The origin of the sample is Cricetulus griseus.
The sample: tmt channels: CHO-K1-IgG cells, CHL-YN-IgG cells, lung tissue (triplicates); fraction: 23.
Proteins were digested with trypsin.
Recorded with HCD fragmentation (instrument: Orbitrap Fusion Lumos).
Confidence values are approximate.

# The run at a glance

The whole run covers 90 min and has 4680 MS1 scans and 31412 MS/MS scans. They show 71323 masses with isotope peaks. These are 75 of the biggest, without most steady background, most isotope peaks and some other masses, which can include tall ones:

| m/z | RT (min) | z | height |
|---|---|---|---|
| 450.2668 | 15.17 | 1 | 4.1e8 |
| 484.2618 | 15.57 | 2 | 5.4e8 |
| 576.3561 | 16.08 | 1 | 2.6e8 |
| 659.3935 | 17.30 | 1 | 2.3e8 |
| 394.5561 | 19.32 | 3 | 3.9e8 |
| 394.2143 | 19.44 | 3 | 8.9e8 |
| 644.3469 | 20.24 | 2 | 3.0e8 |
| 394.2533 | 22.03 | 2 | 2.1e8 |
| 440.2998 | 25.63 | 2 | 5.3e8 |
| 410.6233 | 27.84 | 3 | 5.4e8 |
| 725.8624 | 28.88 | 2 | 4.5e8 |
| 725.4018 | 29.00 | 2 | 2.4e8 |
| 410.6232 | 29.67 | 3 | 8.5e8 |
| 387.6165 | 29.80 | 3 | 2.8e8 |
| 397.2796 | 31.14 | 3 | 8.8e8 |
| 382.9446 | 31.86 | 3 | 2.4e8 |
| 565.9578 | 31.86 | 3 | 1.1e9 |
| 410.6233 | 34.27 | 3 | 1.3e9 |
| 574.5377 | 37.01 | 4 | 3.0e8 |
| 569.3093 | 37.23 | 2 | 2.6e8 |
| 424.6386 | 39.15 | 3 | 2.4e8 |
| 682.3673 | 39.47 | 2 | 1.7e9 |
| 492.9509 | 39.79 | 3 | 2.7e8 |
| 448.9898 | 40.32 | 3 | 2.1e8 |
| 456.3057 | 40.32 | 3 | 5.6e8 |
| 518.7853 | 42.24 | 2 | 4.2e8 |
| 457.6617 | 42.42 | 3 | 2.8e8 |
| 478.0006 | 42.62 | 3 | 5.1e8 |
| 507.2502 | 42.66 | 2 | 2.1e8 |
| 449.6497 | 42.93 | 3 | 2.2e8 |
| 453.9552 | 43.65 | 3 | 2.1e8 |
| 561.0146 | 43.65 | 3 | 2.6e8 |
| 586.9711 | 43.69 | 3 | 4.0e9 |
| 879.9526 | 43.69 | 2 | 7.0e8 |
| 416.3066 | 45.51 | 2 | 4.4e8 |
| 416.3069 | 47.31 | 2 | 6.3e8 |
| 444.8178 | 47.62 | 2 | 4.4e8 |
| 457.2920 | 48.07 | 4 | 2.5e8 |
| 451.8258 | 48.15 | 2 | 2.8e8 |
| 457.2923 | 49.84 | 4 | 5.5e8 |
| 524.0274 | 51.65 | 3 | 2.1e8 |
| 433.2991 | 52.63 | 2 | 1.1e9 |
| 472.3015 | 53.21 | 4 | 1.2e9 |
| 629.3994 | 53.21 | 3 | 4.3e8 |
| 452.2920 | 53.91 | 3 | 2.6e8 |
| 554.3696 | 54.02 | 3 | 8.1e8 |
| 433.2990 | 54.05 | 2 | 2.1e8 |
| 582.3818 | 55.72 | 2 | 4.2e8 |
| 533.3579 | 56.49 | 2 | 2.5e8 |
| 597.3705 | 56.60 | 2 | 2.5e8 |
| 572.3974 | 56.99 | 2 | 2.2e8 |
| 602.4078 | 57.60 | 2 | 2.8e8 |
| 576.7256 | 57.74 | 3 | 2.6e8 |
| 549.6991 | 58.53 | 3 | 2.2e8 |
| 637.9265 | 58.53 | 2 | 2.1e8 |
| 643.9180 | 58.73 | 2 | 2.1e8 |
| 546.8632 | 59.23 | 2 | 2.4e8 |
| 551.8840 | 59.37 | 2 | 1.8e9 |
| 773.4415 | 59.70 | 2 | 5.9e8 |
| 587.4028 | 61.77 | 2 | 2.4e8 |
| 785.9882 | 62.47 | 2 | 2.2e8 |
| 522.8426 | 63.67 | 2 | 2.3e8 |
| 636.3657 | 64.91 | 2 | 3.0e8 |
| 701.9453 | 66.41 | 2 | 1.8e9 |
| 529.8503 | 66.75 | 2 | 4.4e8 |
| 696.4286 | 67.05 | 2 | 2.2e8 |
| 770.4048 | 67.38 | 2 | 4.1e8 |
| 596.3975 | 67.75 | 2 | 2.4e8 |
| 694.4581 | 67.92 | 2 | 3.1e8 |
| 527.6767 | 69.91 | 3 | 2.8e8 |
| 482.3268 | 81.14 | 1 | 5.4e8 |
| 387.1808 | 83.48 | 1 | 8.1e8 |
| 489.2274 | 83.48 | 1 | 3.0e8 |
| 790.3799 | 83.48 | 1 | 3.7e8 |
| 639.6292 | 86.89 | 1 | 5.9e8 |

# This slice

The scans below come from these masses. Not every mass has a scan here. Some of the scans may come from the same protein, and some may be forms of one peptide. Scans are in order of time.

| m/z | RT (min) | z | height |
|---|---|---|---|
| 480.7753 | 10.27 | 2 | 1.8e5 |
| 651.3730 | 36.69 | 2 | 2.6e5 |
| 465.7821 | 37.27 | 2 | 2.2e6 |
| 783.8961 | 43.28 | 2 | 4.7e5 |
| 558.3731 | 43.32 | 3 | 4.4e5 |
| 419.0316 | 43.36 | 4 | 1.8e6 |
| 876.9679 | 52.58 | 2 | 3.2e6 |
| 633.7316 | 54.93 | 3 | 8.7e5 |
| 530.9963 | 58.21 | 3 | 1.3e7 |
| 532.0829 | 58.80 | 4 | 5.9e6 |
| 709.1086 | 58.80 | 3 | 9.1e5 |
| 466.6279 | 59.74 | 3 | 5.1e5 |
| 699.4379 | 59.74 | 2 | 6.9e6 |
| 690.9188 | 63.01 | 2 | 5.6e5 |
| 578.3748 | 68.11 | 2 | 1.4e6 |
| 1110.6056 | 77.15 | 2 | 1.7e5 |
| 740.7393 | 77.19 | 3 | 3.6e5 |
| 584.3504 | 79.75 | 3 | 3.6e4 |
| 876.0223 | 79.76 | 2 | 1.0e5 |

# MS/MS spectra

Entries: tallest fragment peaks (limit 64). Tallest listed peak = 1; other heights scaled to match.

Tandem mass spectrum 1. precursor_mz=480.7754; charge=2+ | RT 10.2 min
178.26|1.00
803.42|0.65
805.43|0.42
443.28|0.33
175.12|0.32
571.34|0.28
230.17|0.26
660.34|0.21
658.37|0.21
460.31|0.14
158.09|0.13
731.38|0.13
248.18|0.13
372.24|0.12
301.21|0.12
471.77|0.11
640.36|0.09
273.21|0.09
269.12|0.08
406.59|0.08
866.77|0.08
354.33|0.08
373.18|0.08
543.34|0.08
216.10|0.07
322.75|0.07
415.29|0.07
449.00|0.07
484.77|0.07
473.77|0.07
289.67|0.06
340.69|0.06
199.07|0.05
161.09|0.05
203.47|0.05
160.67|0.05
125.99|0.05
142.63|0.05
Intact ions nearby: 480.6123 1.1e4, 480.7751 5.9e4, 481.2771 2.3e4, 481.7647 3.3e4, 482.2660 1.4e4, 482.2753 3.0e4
Match: (+229.16)-AAAQSQR (85%)
Ions assigned:
- 443.28: b3
- 175.12: y1
- 571.34: b4
- 230.17: intact tag
- 660.34: y6
- 658.37: b5
- 158.09: y1-NH3
- 372.24: b2
- 301.21: b1
- 471.77: precursor-H2O²⁺
- 640.36: b5-H2O
- 273.21: a1
- 373.18: y3-NH3
- 543.34: a4
- 415.29: a3

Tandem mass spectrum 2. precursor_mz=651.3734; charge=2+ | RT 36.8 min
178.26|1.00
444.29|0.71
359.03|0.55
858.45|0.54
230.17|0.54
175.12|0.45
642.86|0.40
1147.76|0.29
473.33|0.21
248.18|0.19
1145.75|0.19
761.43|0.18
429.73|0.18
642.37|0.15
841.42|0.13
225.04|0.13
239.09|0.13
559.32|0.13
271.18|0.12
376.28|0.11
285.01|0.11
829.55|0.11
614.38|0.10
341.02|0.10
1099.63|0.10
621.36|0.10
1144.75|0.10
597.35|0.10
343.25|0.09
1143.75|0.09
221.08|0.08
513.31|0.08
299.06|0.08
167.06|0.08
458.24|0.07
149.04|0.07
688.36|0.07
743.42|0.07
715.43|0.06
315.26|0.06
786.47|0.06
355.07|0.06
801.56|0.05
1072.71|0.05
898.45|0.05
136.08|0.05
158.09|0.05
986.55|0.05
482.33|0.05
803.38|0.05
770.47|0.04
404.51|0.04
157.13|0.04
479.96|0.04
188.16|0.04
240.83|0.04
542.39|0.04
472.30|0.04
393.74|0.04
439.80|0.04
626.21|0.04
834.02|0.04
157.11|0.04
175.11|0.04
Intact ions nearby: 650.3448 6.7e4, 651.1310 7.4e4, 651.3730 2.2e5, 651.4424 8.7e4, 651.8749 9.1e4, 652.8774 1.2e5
Match: no peptide assigned

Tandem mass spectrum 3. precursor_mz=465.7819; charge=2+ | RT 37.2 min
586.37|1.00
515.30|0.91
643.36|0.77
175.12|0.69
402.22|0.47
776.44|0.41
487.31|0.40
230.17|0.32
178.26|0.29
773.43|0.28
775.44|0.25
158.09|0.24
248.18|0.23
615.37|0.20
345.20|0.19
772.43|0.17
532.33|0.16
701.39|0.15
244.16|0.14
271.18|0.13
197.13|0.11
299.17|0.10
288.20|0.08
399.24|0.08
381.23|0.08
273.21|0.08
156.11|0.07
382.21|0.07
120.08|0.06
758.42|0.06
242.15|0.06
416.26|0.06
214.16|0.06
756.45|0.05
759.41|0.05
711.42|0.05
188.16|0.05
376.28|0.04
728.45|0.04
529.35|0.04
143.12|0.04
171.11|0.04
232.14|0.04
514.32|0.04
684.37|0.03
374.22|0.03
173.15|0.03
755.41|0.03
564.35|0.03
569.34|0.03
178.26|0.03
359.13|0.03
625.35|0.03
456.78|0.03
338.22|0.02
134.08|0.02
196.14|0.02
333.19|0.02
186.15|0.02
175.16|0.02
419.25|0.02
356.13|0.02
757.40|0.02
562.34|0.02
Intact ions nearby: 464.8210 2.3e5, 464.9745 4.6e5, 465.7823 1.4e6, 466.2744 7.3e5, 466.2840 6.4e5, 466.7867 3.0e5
Match: (+229.16)-DVAGALR (65%)
Ions assigned:
- 586.37: y6
- 515.30: b3
- 643.36: b5
- 175.12: y1
- 230.17: intact tag
- 158.09: y1-NH3
- 615.37: a5
- 345.20: b1
- 271.18: y2-NH3
- 299.17: internal-VAGA
- 288.20: y2
- 399.24: y4-NH3
- 242.15: internal-GAL
- 416.26: y4
- 756.45: b6
- 728.45: a6
- 143.12: internal-VA-CO
- 171.11: internal-VA
- 569.34: y6-NH3
- 625.35: b5-H2O
- 456.78: precursor-H2O²⁺

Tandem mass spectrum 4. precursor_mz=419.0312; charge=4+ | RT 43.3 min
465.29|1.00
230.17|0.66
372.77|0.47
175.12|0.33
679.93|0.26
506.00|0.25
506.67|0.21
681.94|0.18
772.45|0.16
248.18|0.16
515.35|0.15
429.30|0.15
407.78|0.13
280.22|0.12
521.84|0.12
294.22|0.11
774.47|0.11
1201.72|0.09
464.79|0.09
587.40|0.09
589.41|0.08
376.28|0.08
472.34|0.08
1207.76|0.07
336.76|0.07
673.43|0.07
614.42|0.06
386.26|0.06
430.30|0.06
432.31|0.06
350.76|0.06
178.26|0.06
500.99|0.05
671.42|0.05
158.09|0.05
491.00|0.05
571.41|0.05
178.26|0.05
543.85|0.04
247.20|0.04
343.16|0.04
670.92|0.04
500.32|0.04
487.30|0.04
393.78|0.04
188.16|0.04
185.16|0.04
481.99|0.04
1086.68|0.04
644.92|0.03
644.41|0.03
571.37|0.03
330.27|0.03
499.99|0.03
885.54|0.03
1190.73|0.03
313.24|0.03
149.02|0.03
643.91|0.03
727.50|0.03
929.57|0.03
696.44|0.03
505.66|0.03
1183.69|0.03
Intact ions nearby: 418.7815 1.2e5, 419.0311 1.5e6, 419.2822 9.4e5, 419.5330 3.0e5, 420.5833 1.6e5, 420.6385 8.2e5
Match: (+229.16)-K(+229.16)LNDLVK(+229.16)R (99%)
Ions assigned:
- 465.29: b4²⁺
- 230.17: intact tag
- 372.77: y4²⁺
- 175.12: y1
- 515.35: y2-NH3
- 407.78: b3²⁺
- 521.84: b5²⁺
- 294.22: b1²⁺
- 614.42: y3-NH3
- 350.76: b2²⁺
- 158.09: y1-NH3
- 543.85: y7²⁺
- 343.16: internal-LND
- 487.30: y6²⁺
- 1086.68: y7
- 571.37: b6²⁺
- 727.50: y4-NH3

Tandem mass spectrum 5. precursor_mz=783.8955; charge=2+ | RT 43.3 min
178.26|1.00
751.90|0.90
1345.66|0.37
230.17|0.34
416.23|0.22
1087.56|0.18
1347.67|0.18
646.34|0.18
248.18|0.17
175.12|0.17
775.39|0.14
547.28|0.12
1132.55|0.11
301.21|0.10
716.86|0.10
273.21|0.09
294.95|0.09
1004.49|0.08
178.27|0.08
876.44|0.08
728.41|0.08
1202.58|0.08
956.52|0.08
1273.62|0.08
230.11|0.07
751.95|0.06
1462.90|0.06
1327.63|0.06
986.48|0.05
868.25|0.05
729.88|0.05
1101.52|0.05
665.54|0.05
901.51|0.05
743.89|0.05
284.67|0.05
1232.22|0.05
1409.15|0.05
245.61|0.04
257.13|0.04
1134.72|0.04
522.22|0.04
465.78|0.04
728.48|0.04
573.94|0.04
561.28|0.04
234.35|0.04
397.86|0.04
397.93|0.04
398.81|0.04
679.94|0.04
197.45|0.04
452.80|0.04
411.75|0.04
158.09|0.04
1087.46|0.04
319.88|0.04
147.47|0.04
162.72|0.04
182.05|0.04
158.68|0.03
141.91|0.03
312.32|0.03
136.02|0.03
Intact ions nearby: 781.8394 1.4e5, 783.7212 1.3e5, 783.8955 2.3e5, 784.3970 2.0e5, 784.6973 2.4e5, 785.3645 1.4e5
Match: (+229.16)-ADMVETQQLM(+15.99)R (99%)
Ions assigned:
- 751.90: precursor-CH4SO²⁺
- 230.17: intact tag
- 416.23: b2
- 1087.56: y9-CH4SO
- 646.34: b4
- 175.12: y1
- 775.39: b5
- 547.28: b3
- 1132.55: b8
- 301.21: b1
- 273.21: a1
- 1004.49: b7
- 876.44: b6
- 728.41: y6-CH4SO
- 1202.58: y10-CH4SO
- 956.52: y8-CH4SO
- 986.48: b7-H2O
- 158.09: y1-NH3

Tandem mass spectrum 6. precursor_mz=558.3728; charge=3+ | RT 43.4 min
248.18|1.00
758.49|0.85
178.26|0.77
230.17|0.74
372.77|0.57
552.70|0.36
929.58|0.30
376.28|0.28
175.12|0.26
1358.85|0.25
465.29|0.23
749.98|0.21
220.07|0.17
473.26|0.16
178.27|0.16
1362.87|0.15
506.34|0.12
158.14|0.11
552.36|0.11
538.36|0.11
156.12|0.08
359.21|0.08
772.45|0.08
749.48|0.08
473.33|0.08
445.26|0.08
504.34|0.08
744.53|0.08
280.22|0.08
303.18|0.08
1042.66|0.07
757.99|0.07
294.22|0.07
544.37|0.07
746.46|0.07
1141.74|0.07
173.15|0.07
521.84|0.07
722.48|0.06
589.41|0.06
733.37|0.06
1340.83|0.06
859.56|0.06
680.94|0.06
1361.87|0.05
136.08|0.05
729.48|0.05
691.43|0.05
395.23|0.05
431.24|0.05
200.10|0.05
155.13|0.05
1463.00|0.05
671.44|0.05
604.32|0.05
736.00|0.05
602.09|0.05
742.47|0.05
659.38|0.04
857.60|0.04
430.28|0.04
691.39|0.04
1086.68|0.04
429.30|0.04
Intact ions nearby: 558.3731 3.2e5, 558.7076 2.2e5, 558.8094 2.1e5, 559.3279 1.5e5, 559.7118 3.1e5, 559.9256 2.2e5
Same neutral mass as scan 4, in a different charge state and at about the same time. Shared peaks include that scan's b1²⁺, b4²⁺, b5²⁺, y1, y4²⁺ and y7.
Match: (+229.16)-K(+229.16)LNDLVK(+229.16)R (98%)
Ions assigned:
- 230.17: intact tag
- 372.77: y4²⁺
- 552.70: precursor-NH3³⁺
- 929.58: b4
- 175.12: y1
- 465.29: b4²⁺
- 552.36: precursor-H2O³⁺
- 744.53: y4
- 1042.66: b5
- 294.22: b1²⁺
- 1141.74: b6
- 521.84: b5²⁺
- 859.56: y5
- 430.28: y5²⁺
- 1086.68: y7

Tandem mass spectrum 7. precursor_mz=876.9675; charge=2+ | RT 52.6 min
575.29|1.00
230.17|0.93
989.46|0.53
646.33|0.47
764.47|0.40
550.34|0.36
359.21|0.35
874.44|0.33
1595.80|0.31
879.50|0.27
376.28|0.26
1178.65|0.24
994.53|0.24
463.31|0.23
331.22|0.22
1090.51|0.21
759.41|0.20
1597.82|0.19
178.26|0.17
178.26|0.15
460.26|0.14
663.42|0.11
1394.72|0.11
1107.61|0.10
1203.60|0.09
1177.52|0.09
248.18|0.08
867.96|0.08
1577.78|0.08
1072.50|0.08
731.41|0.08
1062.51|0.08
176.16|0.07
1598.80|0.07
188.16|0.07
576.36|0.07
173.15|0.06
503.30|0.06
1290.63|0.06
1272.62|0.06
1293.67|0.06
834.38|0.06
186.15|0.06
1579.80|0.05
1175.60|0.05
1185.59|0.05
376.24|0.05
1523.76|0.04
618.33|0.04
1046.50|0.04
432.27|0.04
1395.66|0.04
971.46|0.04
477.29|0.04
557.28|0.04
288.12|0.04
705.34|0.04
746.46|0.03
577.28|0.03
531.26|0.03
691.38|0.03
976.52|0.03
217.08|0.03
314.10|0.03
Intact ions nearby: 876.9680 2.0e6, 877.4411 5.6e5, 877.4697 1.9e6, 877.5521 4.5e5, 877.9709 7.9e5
Match: (+229.16)-ETDAIDDTLSSK(+229.16) (99%)
Ions assigned:
- 575.29: b3
- 230.17: intact tag
- 989.46: b7
- 646.33: b4
- 764.47: y5
- 550.34: y3
- 359.21: b1
- 874.44: b6
- 879.50: y6
- 376.28: y1
- 1178.65: y9
- 994.53: y7
- 463.31: y2
- 331.22: a1
- 1090.51: b8
- 759.41: b5
- 460.26: b2
- 663.42: y4
- 1394.72: y11
- 1107.61: y8
- 1203.60: b9
- 867.96: precursor-H2O²⁺
- 1072.50: b8-H2O
- 731.41: a5
- 1290.63: b10
- 1272.62: b10-H2O
- 1293.67: y10
- 1175.60: a9
- 1185.59: b9-H2O
- 618.33: a4
- 432.27: a2
- 971.46: b7-H2O
- 557.28: b3-H2O
- 288.12: internal-TDA
- 746.46: y5-H2O
- 976.52: y7-H2O
- 217.08: internal-TD

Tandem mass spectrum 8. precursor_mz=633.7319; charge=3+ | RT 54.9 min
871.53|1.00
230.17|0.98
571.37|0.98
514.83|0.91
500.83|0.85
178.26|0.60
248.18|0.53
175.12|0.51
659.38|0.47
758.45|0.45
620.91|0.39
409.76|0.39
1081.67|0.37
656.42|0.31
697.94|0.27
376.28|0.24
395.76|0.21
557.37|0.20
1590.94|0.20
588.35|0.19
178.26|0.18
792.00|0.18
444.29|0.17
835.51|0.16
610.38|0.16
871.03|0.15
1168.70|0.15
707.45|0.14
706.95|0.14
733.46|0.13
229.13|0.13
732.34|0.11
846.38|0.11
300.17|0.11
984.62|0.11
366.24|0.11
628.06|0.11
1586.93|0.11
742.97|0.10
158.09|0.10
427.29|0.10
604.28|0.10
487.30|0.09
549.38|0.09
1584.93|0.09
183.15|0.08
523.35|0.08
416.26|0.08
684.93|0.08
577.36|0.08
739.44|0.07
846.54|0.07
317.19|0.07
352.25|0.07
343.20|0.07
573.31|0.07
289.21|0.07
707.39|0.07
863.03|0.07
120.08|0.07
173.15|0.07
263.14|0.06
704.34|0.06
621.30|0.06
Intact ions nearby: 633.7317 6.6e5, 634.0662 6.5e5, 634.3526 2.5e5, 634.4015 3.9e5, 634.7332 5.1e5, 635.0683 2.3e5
Match: (+229.16)-SGK(+229.16)SPILVATAVAAR (99%)
Ions assigned:
- 871.53: y9
- 230.17: intact tag
- 571.37: b7²⁺
- 514.83: b6²⁺
- 175.12: y1
- 659.38: y7
- 758.45: y8
- 620.91: b8²⁺
- 409.76: b4²⁺
- 1081.67: y11
- 656.42: b9²⁺
- 697.94: b10-H2O²⁺
- 588.35: y6
- 792.00: b12²⁺
- 1168.70: y12
- 707.45: b10²⁺ M+1
- 706.95: b10²⁺
- 733.46: b11-H2O²⁺
- 229.13: y2-NH3
- 300.17: y3-NH3
- 984.62: y10
- 366.24: b3²⁺
- 628.06: precursor-NH3³⁺
- 158.09: y1-NH3
- 487.30: y5
- 416.26: y4
- 317.19: y3
- 343.20: internal-VATA
- 289.21: a1

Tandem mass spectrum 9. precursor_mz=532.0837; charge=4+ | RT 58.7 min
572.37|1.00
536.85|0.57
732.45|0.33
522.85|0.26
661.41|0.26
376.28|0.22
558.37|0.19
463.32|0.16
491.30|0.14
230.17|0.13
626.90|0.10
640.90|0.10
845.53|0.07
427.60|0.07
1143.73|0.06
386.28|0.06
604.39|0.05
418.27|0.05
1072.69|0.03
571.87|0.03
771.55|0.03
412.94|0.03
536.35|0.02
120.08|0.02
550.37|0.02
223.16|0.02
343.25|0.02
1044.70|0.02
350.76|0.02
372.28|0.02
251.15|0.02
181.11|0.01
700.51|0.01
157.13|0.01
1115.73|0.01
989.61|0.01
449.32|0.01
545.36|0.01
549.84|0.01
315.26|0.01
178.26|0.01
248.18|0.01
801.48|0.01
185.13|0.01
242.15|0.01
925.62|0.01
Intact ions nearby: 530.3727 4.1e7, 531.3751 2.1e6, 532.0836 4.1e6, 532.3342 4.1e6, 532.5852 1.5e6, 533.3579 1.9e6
Match: (+229.16)-IK(+229.16)APGFAHLAGLDK(+229.16) (99%)
Ions assigned:
- 572.37: b7²⁺
- 536.85: b6²⁺
- 732.45: y5
- 661.41: y4
- 376.28: y1
- 463.32: b5²⁺
- 491.30: y2
- 230.17: intact tag
- 640.90: b8²⁺
- 845.53: y6
- 427.60: b8³⁺
- 1143.73: b7
- 386.28: b3²⁺
- 604.39: y3
- 1072.69: b6
- 771.55: b3
- 120.08: imm F
- 223.16: internal-HL-CO
- 343.25: b1
- 1044.70: a6
- 350.76: b2²⁺
- 251.15: internal-HL
- 700.51: b2
- 157.13: internal-LA-CO
- 1115.73: a7
- 315.26: a1
- 185.13: internal-LA
- 242.15: internal-LAG
- 925.62: b5

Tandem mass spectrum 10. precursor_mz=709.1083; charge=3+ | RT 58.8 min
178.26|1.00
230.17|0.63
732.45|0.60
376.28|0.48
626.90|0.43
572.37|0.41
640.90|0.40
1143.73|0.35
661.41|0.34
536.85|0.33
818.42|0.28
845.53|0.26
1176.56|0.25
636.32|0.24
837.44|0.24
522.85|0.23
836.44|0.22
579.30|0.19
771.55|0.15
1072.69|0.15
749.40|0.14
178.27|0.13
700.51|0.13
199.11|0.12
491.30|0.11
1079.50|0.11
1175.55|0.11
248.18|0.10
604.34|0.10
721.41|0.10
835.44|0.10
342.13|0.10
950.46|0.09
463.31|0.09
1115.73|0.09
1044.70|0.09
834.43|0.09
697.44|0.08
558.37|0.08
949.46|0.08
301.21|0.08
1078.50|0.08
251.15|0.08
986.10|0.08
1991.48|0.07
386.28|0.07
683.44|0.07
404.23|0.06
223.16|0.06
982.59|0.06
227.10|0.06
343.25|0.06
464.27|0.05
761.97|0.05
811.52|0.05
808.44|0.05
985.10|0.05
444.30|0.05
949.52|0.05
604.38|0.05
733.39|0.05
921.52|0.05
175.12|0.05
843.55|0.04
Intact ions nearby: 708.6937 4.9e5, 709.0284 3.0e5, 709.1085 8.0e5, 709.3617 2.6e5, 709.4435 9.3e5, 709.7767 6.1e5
Same neutral mass as scan 9, in a different charge state and at about the same time. The peaks in common include that scan's b7²⁺, b8²⁺, y1, y2, y3, y4, y5 and y6.
Match: (+229.16)-IK(+229.16)APGFAHLAGLDK(+229.16) (99%)
Ions assigned:
- 230.17: intact tag
- 732.45: y5
- 376.28: y1
- 572.37: b7²⁺
- 640.90: b8²⁺
- 1143.73: b7
- 661.41: y4
- 536.85: b6²⁺
- 845.53: y6
- 771.55: b3
- 1072.69: b6
- 700.51: b2
- 491.30: y2
- 463.31: b5²⁺
- 1115.73: a7
- 1044.70: a6
- 697.44: b9²⁺
- 386.28: b3²⁺
- 982.59: y7
- 343.25: b1
- 604.38: y3
Likely also present: (+229.16)-AYDGLSLPEDTETVTAGR, charge 3, m/z 708.69; its peaks: y1 175.12, y4 404.23, b2 464.27, b3 579.30, y6 604.34, b4 636.32, y7 733.39, b5 749.40, y8 834.43, b6 836.44, y9 949.46, b7 949.52, y10 1078.50, y11 1175.55

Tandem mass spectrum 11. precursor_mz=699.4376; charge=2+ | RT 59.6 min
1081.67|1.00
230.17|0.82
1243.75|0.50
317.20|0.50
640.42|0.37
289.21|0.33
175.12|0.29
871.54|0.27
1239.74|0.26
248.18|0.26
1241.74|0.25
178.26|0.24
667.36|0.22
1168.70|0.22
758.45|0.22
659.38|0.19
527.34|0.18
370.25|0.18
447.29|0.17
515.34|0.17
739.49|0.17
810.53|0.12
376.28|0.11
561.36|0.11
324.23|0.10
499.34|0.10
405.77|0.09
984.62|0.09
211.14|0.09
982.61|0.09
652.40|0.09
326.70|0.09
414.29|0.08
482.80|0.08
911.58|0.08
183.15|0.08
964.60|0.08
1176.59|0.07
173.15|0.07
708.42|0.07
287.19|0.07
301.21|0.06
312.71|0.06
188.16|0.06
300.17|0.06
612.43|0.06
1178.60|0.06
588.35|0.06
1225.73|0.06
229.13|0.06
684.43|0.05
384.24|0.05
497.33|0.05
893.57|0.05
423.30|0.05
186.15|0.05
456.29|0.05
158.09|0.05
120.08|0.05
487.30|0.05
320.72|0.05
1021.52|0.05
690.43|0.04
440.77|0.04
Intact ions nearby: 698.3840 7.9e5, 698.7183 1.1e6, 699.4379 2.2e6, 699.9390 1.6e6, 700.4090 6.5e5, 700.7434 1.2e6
Against scan 8, the neutral mass is about 501.31 Da lighter. Shared peaks include that scan's y1, y5, y6, y7, y8, y9 and y10.
Match: (+229.16)-SPILVATAVAAR (99%)
Ions assigned:
- 1081.67: b9
- 230.17: intact tag
- 317.20: b1
- 640.42: b4
- 289.21: a1
- 175.12: y1
- 871.54: y9
- 758.45: y8
- 659.38: y7
- 527.34: b3
- 739.49: b5
- 810.53: b6
- 324.23: internal-PIL
- 499.34: a3
- 984.62: y10
- 211.14: internal-PI
- 982.61: b8
- 911.58: b7
- 183.15: internal-PI-CO
- 964.60: b8-H2O
- 300.17: y3-NH3
- 612.43: a4
- 588.35: y6
- 229.13: y2-NH3
- 893.57: b7-H2O
- 423.30: internal-PILV
- 158.09: y1-NH3
- 487.30: y5
- 690.43: precursor-H2O²⁺
Likely also present: (+229.16)-AITHLNNNFMFGQK(+229.16), charge 3, m/z 698.38; its peaks: y1 376.28, b2 414.29, b3 515.34, y3 561.36, b4 652.40, y4 708.42

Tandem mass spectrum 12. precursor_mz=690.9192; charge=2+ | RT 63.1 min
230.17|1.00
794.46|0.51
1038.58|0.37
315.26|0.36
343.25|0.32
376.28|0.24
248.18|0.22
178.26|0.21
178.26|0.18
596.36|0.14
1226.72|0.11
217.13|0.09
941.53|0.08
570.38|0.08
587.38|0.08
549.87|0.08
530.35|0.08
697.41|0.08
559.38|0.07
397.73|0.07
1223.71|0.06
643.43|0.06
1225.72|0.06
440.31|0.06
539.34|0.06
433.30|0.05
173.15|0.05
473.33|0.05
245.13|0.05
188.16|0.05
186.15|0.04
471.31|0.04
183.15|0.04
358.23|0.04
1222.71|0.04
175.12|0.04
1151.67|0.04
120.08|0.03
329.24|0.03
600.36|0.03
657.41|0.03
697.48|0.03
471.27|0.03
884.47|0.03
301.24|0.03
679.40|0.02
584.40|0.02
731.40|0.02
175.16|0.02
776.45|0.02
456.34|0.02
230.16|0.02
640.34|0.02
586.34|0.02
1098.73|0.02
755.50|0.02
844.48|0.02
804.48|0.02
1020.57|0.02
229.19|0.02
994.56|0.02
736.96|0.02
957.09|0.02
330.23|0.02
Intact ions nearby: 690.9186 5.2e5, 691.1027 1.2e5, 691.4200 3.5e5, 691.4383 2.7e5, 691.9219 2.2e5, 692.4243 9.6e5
Match: (+229.16)-LPFPTGYK(+229.16) (99%)
Ions assigned:
- 230.17: intact tag
- 794.46: y5
- 1038.58: y7
- 315.26: a1
- 343.25: b1
- 376.28: y1
- 596.36: y3
- 217.13: internal-PF-CO
- 941.53: y6
- 587.38: b3
- 697.41: y4
- 559.38: a3
- 397.73: y5²⁺
- 440.31: b2
- 539.34: y2
- 245.13: internal-PF
- 120.08: imm F
- 471.27: y6²⁺
- 679.40: y4-H2O
- 776.45: y5-H2O
- 1020.57: y7-H2O

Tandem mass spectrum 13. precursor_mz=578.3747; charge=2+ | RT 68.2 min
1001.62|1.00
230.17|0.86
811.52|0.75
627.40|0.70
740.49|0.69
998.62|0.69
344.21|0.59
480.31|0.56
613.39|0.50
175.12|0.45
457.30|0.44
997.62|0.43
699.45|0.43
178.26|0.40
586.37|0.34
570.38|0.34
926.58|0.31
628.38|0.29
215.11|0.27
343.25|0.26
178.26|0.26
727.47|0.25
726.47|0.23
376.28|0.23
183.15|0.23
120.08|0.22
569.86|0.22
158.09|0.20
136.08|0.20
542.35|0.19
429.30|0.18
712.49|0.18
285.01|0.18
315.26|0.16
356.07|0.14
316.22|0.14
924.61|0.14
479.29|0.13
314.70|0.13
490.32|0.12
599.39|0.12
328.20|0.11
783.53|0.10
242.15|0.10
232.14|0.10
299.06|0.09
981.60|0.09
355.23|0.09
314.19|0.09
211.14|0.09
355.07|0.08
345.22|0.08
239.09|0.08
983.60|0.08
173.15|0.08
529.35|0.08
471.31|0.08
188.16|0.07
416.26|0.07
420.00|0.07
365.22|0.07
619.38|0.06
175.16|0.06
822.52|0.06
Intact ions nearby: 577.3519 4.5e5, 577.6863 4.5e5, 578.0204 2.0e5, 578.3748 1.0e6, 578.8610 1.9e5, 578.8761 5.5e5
Match: (+229.16)-NLLGLALGR (99%)
Ions assigned:
- 230.17: intact tag
- 811.52: b6
- 627.40: b4
- 740.49: b5
- 344.21: b1
- 175.12: y1
- 457.30: b2
- 699.45: y7
- 586.37: y6
- 570.38: b3
- 215.11: y2-NH3
- 569.86: precursor-NH3²⁺
- 158.09: y1-NH3
- 429.30: a2
- 712.49: a5
- 316.22: a1
- 924.61: b7
- 328.20: y3-NH3
- 783.53: a6
- 242.15: internal-GLA
- 232.14: y2
- 355.23: internal-LGLA
- 345.22: y3
- 529.35: y5
- 416.26: y4
Likely also present: (+229.16)-GLAAALLLC(+57.02)QNK(+229.16), charge 3, m/z 577.35; its peaks: y1 376.28, b3 471.31, y2 490.32, b4 542.35, b5 613.39, b6 726.47

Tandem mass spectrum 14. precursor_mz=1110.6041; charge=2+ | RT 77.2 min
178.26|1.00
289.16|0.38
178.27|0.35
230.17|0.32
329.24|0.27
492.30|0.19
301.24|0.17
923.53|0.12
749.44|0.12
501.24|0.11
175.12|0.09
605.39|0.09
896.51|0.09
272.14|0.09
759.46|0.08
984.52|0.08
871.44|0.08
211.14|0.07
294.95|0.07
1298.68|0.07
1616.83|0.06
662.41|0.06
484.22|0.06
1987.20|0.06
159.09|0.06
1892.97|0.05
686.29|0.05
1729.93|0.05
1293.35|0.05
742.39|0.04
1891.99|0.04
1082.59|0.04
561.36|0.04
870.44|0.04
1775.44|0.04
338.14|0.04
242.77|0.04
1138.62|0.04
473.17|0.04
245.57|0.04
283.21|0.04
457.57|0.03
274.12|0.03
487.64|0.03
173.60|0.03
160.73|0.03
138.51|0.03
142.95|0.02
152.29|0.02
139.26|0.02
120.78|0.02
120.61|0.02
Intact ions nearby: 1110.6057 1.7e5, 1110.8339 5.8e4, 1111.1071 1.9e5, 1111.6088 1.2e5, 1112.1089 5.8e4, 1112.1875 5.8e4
Match: (+229.16)-VYIGSFWSQPLLVPDNR (99%)
Ions assigned:
- 289.16: y2
- 230.17: intact tag
- 329.24: b1
- 492.30: b2
- 301.24: a1
- 923.53: y8
- 749.44: b5
- 501.24: y4
- 175.12: y1
- 605.39: b3
- 896.51: b6
- 272.14: y2-NH3
- 662.41: b4
- 484.22: y4-NH3
- 159.09: imm W
- 1082.59: b7
- 1138.62: y10

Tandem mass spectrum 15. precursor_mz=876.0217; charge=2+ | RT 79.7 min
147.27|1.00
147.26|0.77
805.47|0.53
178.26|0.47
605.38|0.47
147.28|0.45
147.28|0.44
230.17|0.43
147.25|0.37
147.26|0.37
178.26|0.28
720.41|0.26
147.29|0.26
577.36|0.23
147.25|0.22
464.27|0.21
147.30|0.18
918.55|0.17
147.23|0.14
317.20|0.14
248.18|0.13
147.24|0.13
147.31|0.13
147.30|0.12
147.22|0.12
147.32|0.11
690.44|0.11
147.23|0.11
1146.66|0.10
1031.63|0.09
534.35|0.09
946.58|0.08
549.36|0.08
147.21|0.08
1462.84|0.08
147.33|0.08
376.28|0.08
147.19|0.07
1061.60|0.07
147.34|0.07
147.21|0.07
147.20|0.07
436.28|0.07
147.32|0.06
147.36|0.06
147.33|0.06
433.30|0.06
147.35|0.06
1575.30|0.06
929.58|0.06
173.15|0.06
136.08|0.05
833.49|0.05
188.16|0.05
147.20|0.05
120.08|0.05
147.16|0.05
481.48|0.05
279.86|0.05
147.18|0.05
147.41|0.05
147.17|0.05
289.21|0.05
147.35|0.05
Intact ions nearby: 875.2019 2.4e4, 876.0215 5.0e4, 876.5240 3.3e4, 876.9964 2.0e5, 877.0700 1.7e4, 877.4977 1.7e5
Match: (+229.16)-SFLLDLLN(+0.98)ATGK(+229.16) (99%)
Ions assigned:
- 805.47: b5
- 605.38: y4
- 230.17: intact tag
- 720.41: y5
- 577.36: b3
- 464.27: b2
- 918.55: b6
- 317.20: b1
- 690.44: b4
- 1146.66: b8
- 1031.63: b7
- 534.35: y3
- 946.58: y7
- 549.36: a3
- 376.28: y1
- 1061.60: y8
- 436.28: a2
- 433.30: y2
- 833.49: y6
- 120.08: imm F
- 289.21: a1

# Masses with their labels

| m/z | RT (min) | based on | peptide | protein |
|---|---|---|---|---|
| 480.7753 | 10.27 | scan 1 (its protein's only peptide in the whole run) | (+229.16)-AAAQSQR | Dzip1l (rests on one peptide) |
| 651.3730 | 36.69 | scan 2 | not assigned | - |
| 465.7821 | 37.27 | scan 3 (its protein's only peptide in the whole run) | (+229.16)-DVAGALR (uncertain) | Olfactory receptor (G3HIS2), if the peptide is right (rests on one peptide) |
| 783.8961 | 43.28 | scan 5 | (+229.16)-ADMVETQQLM(+15.99)R | EH domain-containing protein 2 isoform X2 (A0A8C2QKU1) |
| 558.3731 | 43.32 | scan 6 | (+229.16)-K(+229.16)LNDLVK(+229.16)R | EH domain-containing protein 2 isoform X2 (A0A8C2QKU1) |
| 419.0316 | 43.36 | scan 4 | (+229.16)-K(+229.16)LNDLVK(+229.16)R | EH domain-containing protein 2 isoform X2 (A0A8C2QKU1) |
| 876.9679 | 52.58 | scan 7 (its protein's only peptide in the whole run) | (+229.16)-ETDAIDDTLSSK(+229.16) | Daam1 (rests on one peptide) |
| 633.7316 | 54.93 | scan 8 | (+229.16)-SGK(+229.16)SPILVATAVAAR | Ddx3x |
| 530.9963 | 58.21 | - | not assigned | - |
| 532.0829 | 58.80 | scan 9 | (+229.16)-IK(+229.16)APGFAHLAGLDK(+229.16) | Ndufs2 |
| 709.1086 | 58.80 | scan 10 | (+229.16)-IK(+229.16)APGFAHLAGLDK(+229.16) | Ndufs2 |
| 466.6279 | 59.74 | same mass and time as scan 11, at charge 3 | (+229.16)-SPILVATAVAAR | Ddx3x |
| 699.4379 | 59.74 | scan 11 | (+229.16)-SPILVATAVAAR | Ddx3x |
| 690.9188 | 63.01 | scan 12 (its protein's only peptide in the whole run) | (+229.16)-LPFPTGYK(+229.16) | Spty2d1 (rests on one peptide) |
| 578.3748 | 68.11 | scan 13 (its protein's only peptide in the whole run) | (+229.16)-NLLGLALGR | Rpp25l (rests on one peptide) |
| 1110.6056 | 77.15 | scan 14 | (+229.16)-VYIGSFWSQPLLVPDNR | EH domain-containing protein 2 isoform X2 (A0A8C2QKU1) |
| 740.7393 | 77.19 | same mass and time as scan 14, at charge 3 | (+229.16)-VYIGSFWSQPLLVPDNR | EH domain-containing protein 2 isoform X2 (A0A8C2QKU1) |
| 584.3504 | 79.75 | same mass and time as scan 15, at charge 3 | (+229.16)-SFLLDLLN(+0.98)ATGK(+229.16) | Ddx3x |
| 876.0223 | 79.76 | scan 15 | (+229.16)-SFLLDLLN(+0.98)ATGK(+229.16) | Ddx3x |

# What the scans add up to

- Scans 4, 5, 6 and 14: 3 peptides of EH domain-containing protein 2 isoform X2 (LOC100764187, A0A8C2QKU1). These scans cover residues 221-231, 252-268 and 293-300 of its 543 residues.
- Scans 8, 11 and 15: 3 peptides of RNA helicase (Ddx3x, G3GSH5). These scans cover residues 429-440 and 489-503 of its 662 residues.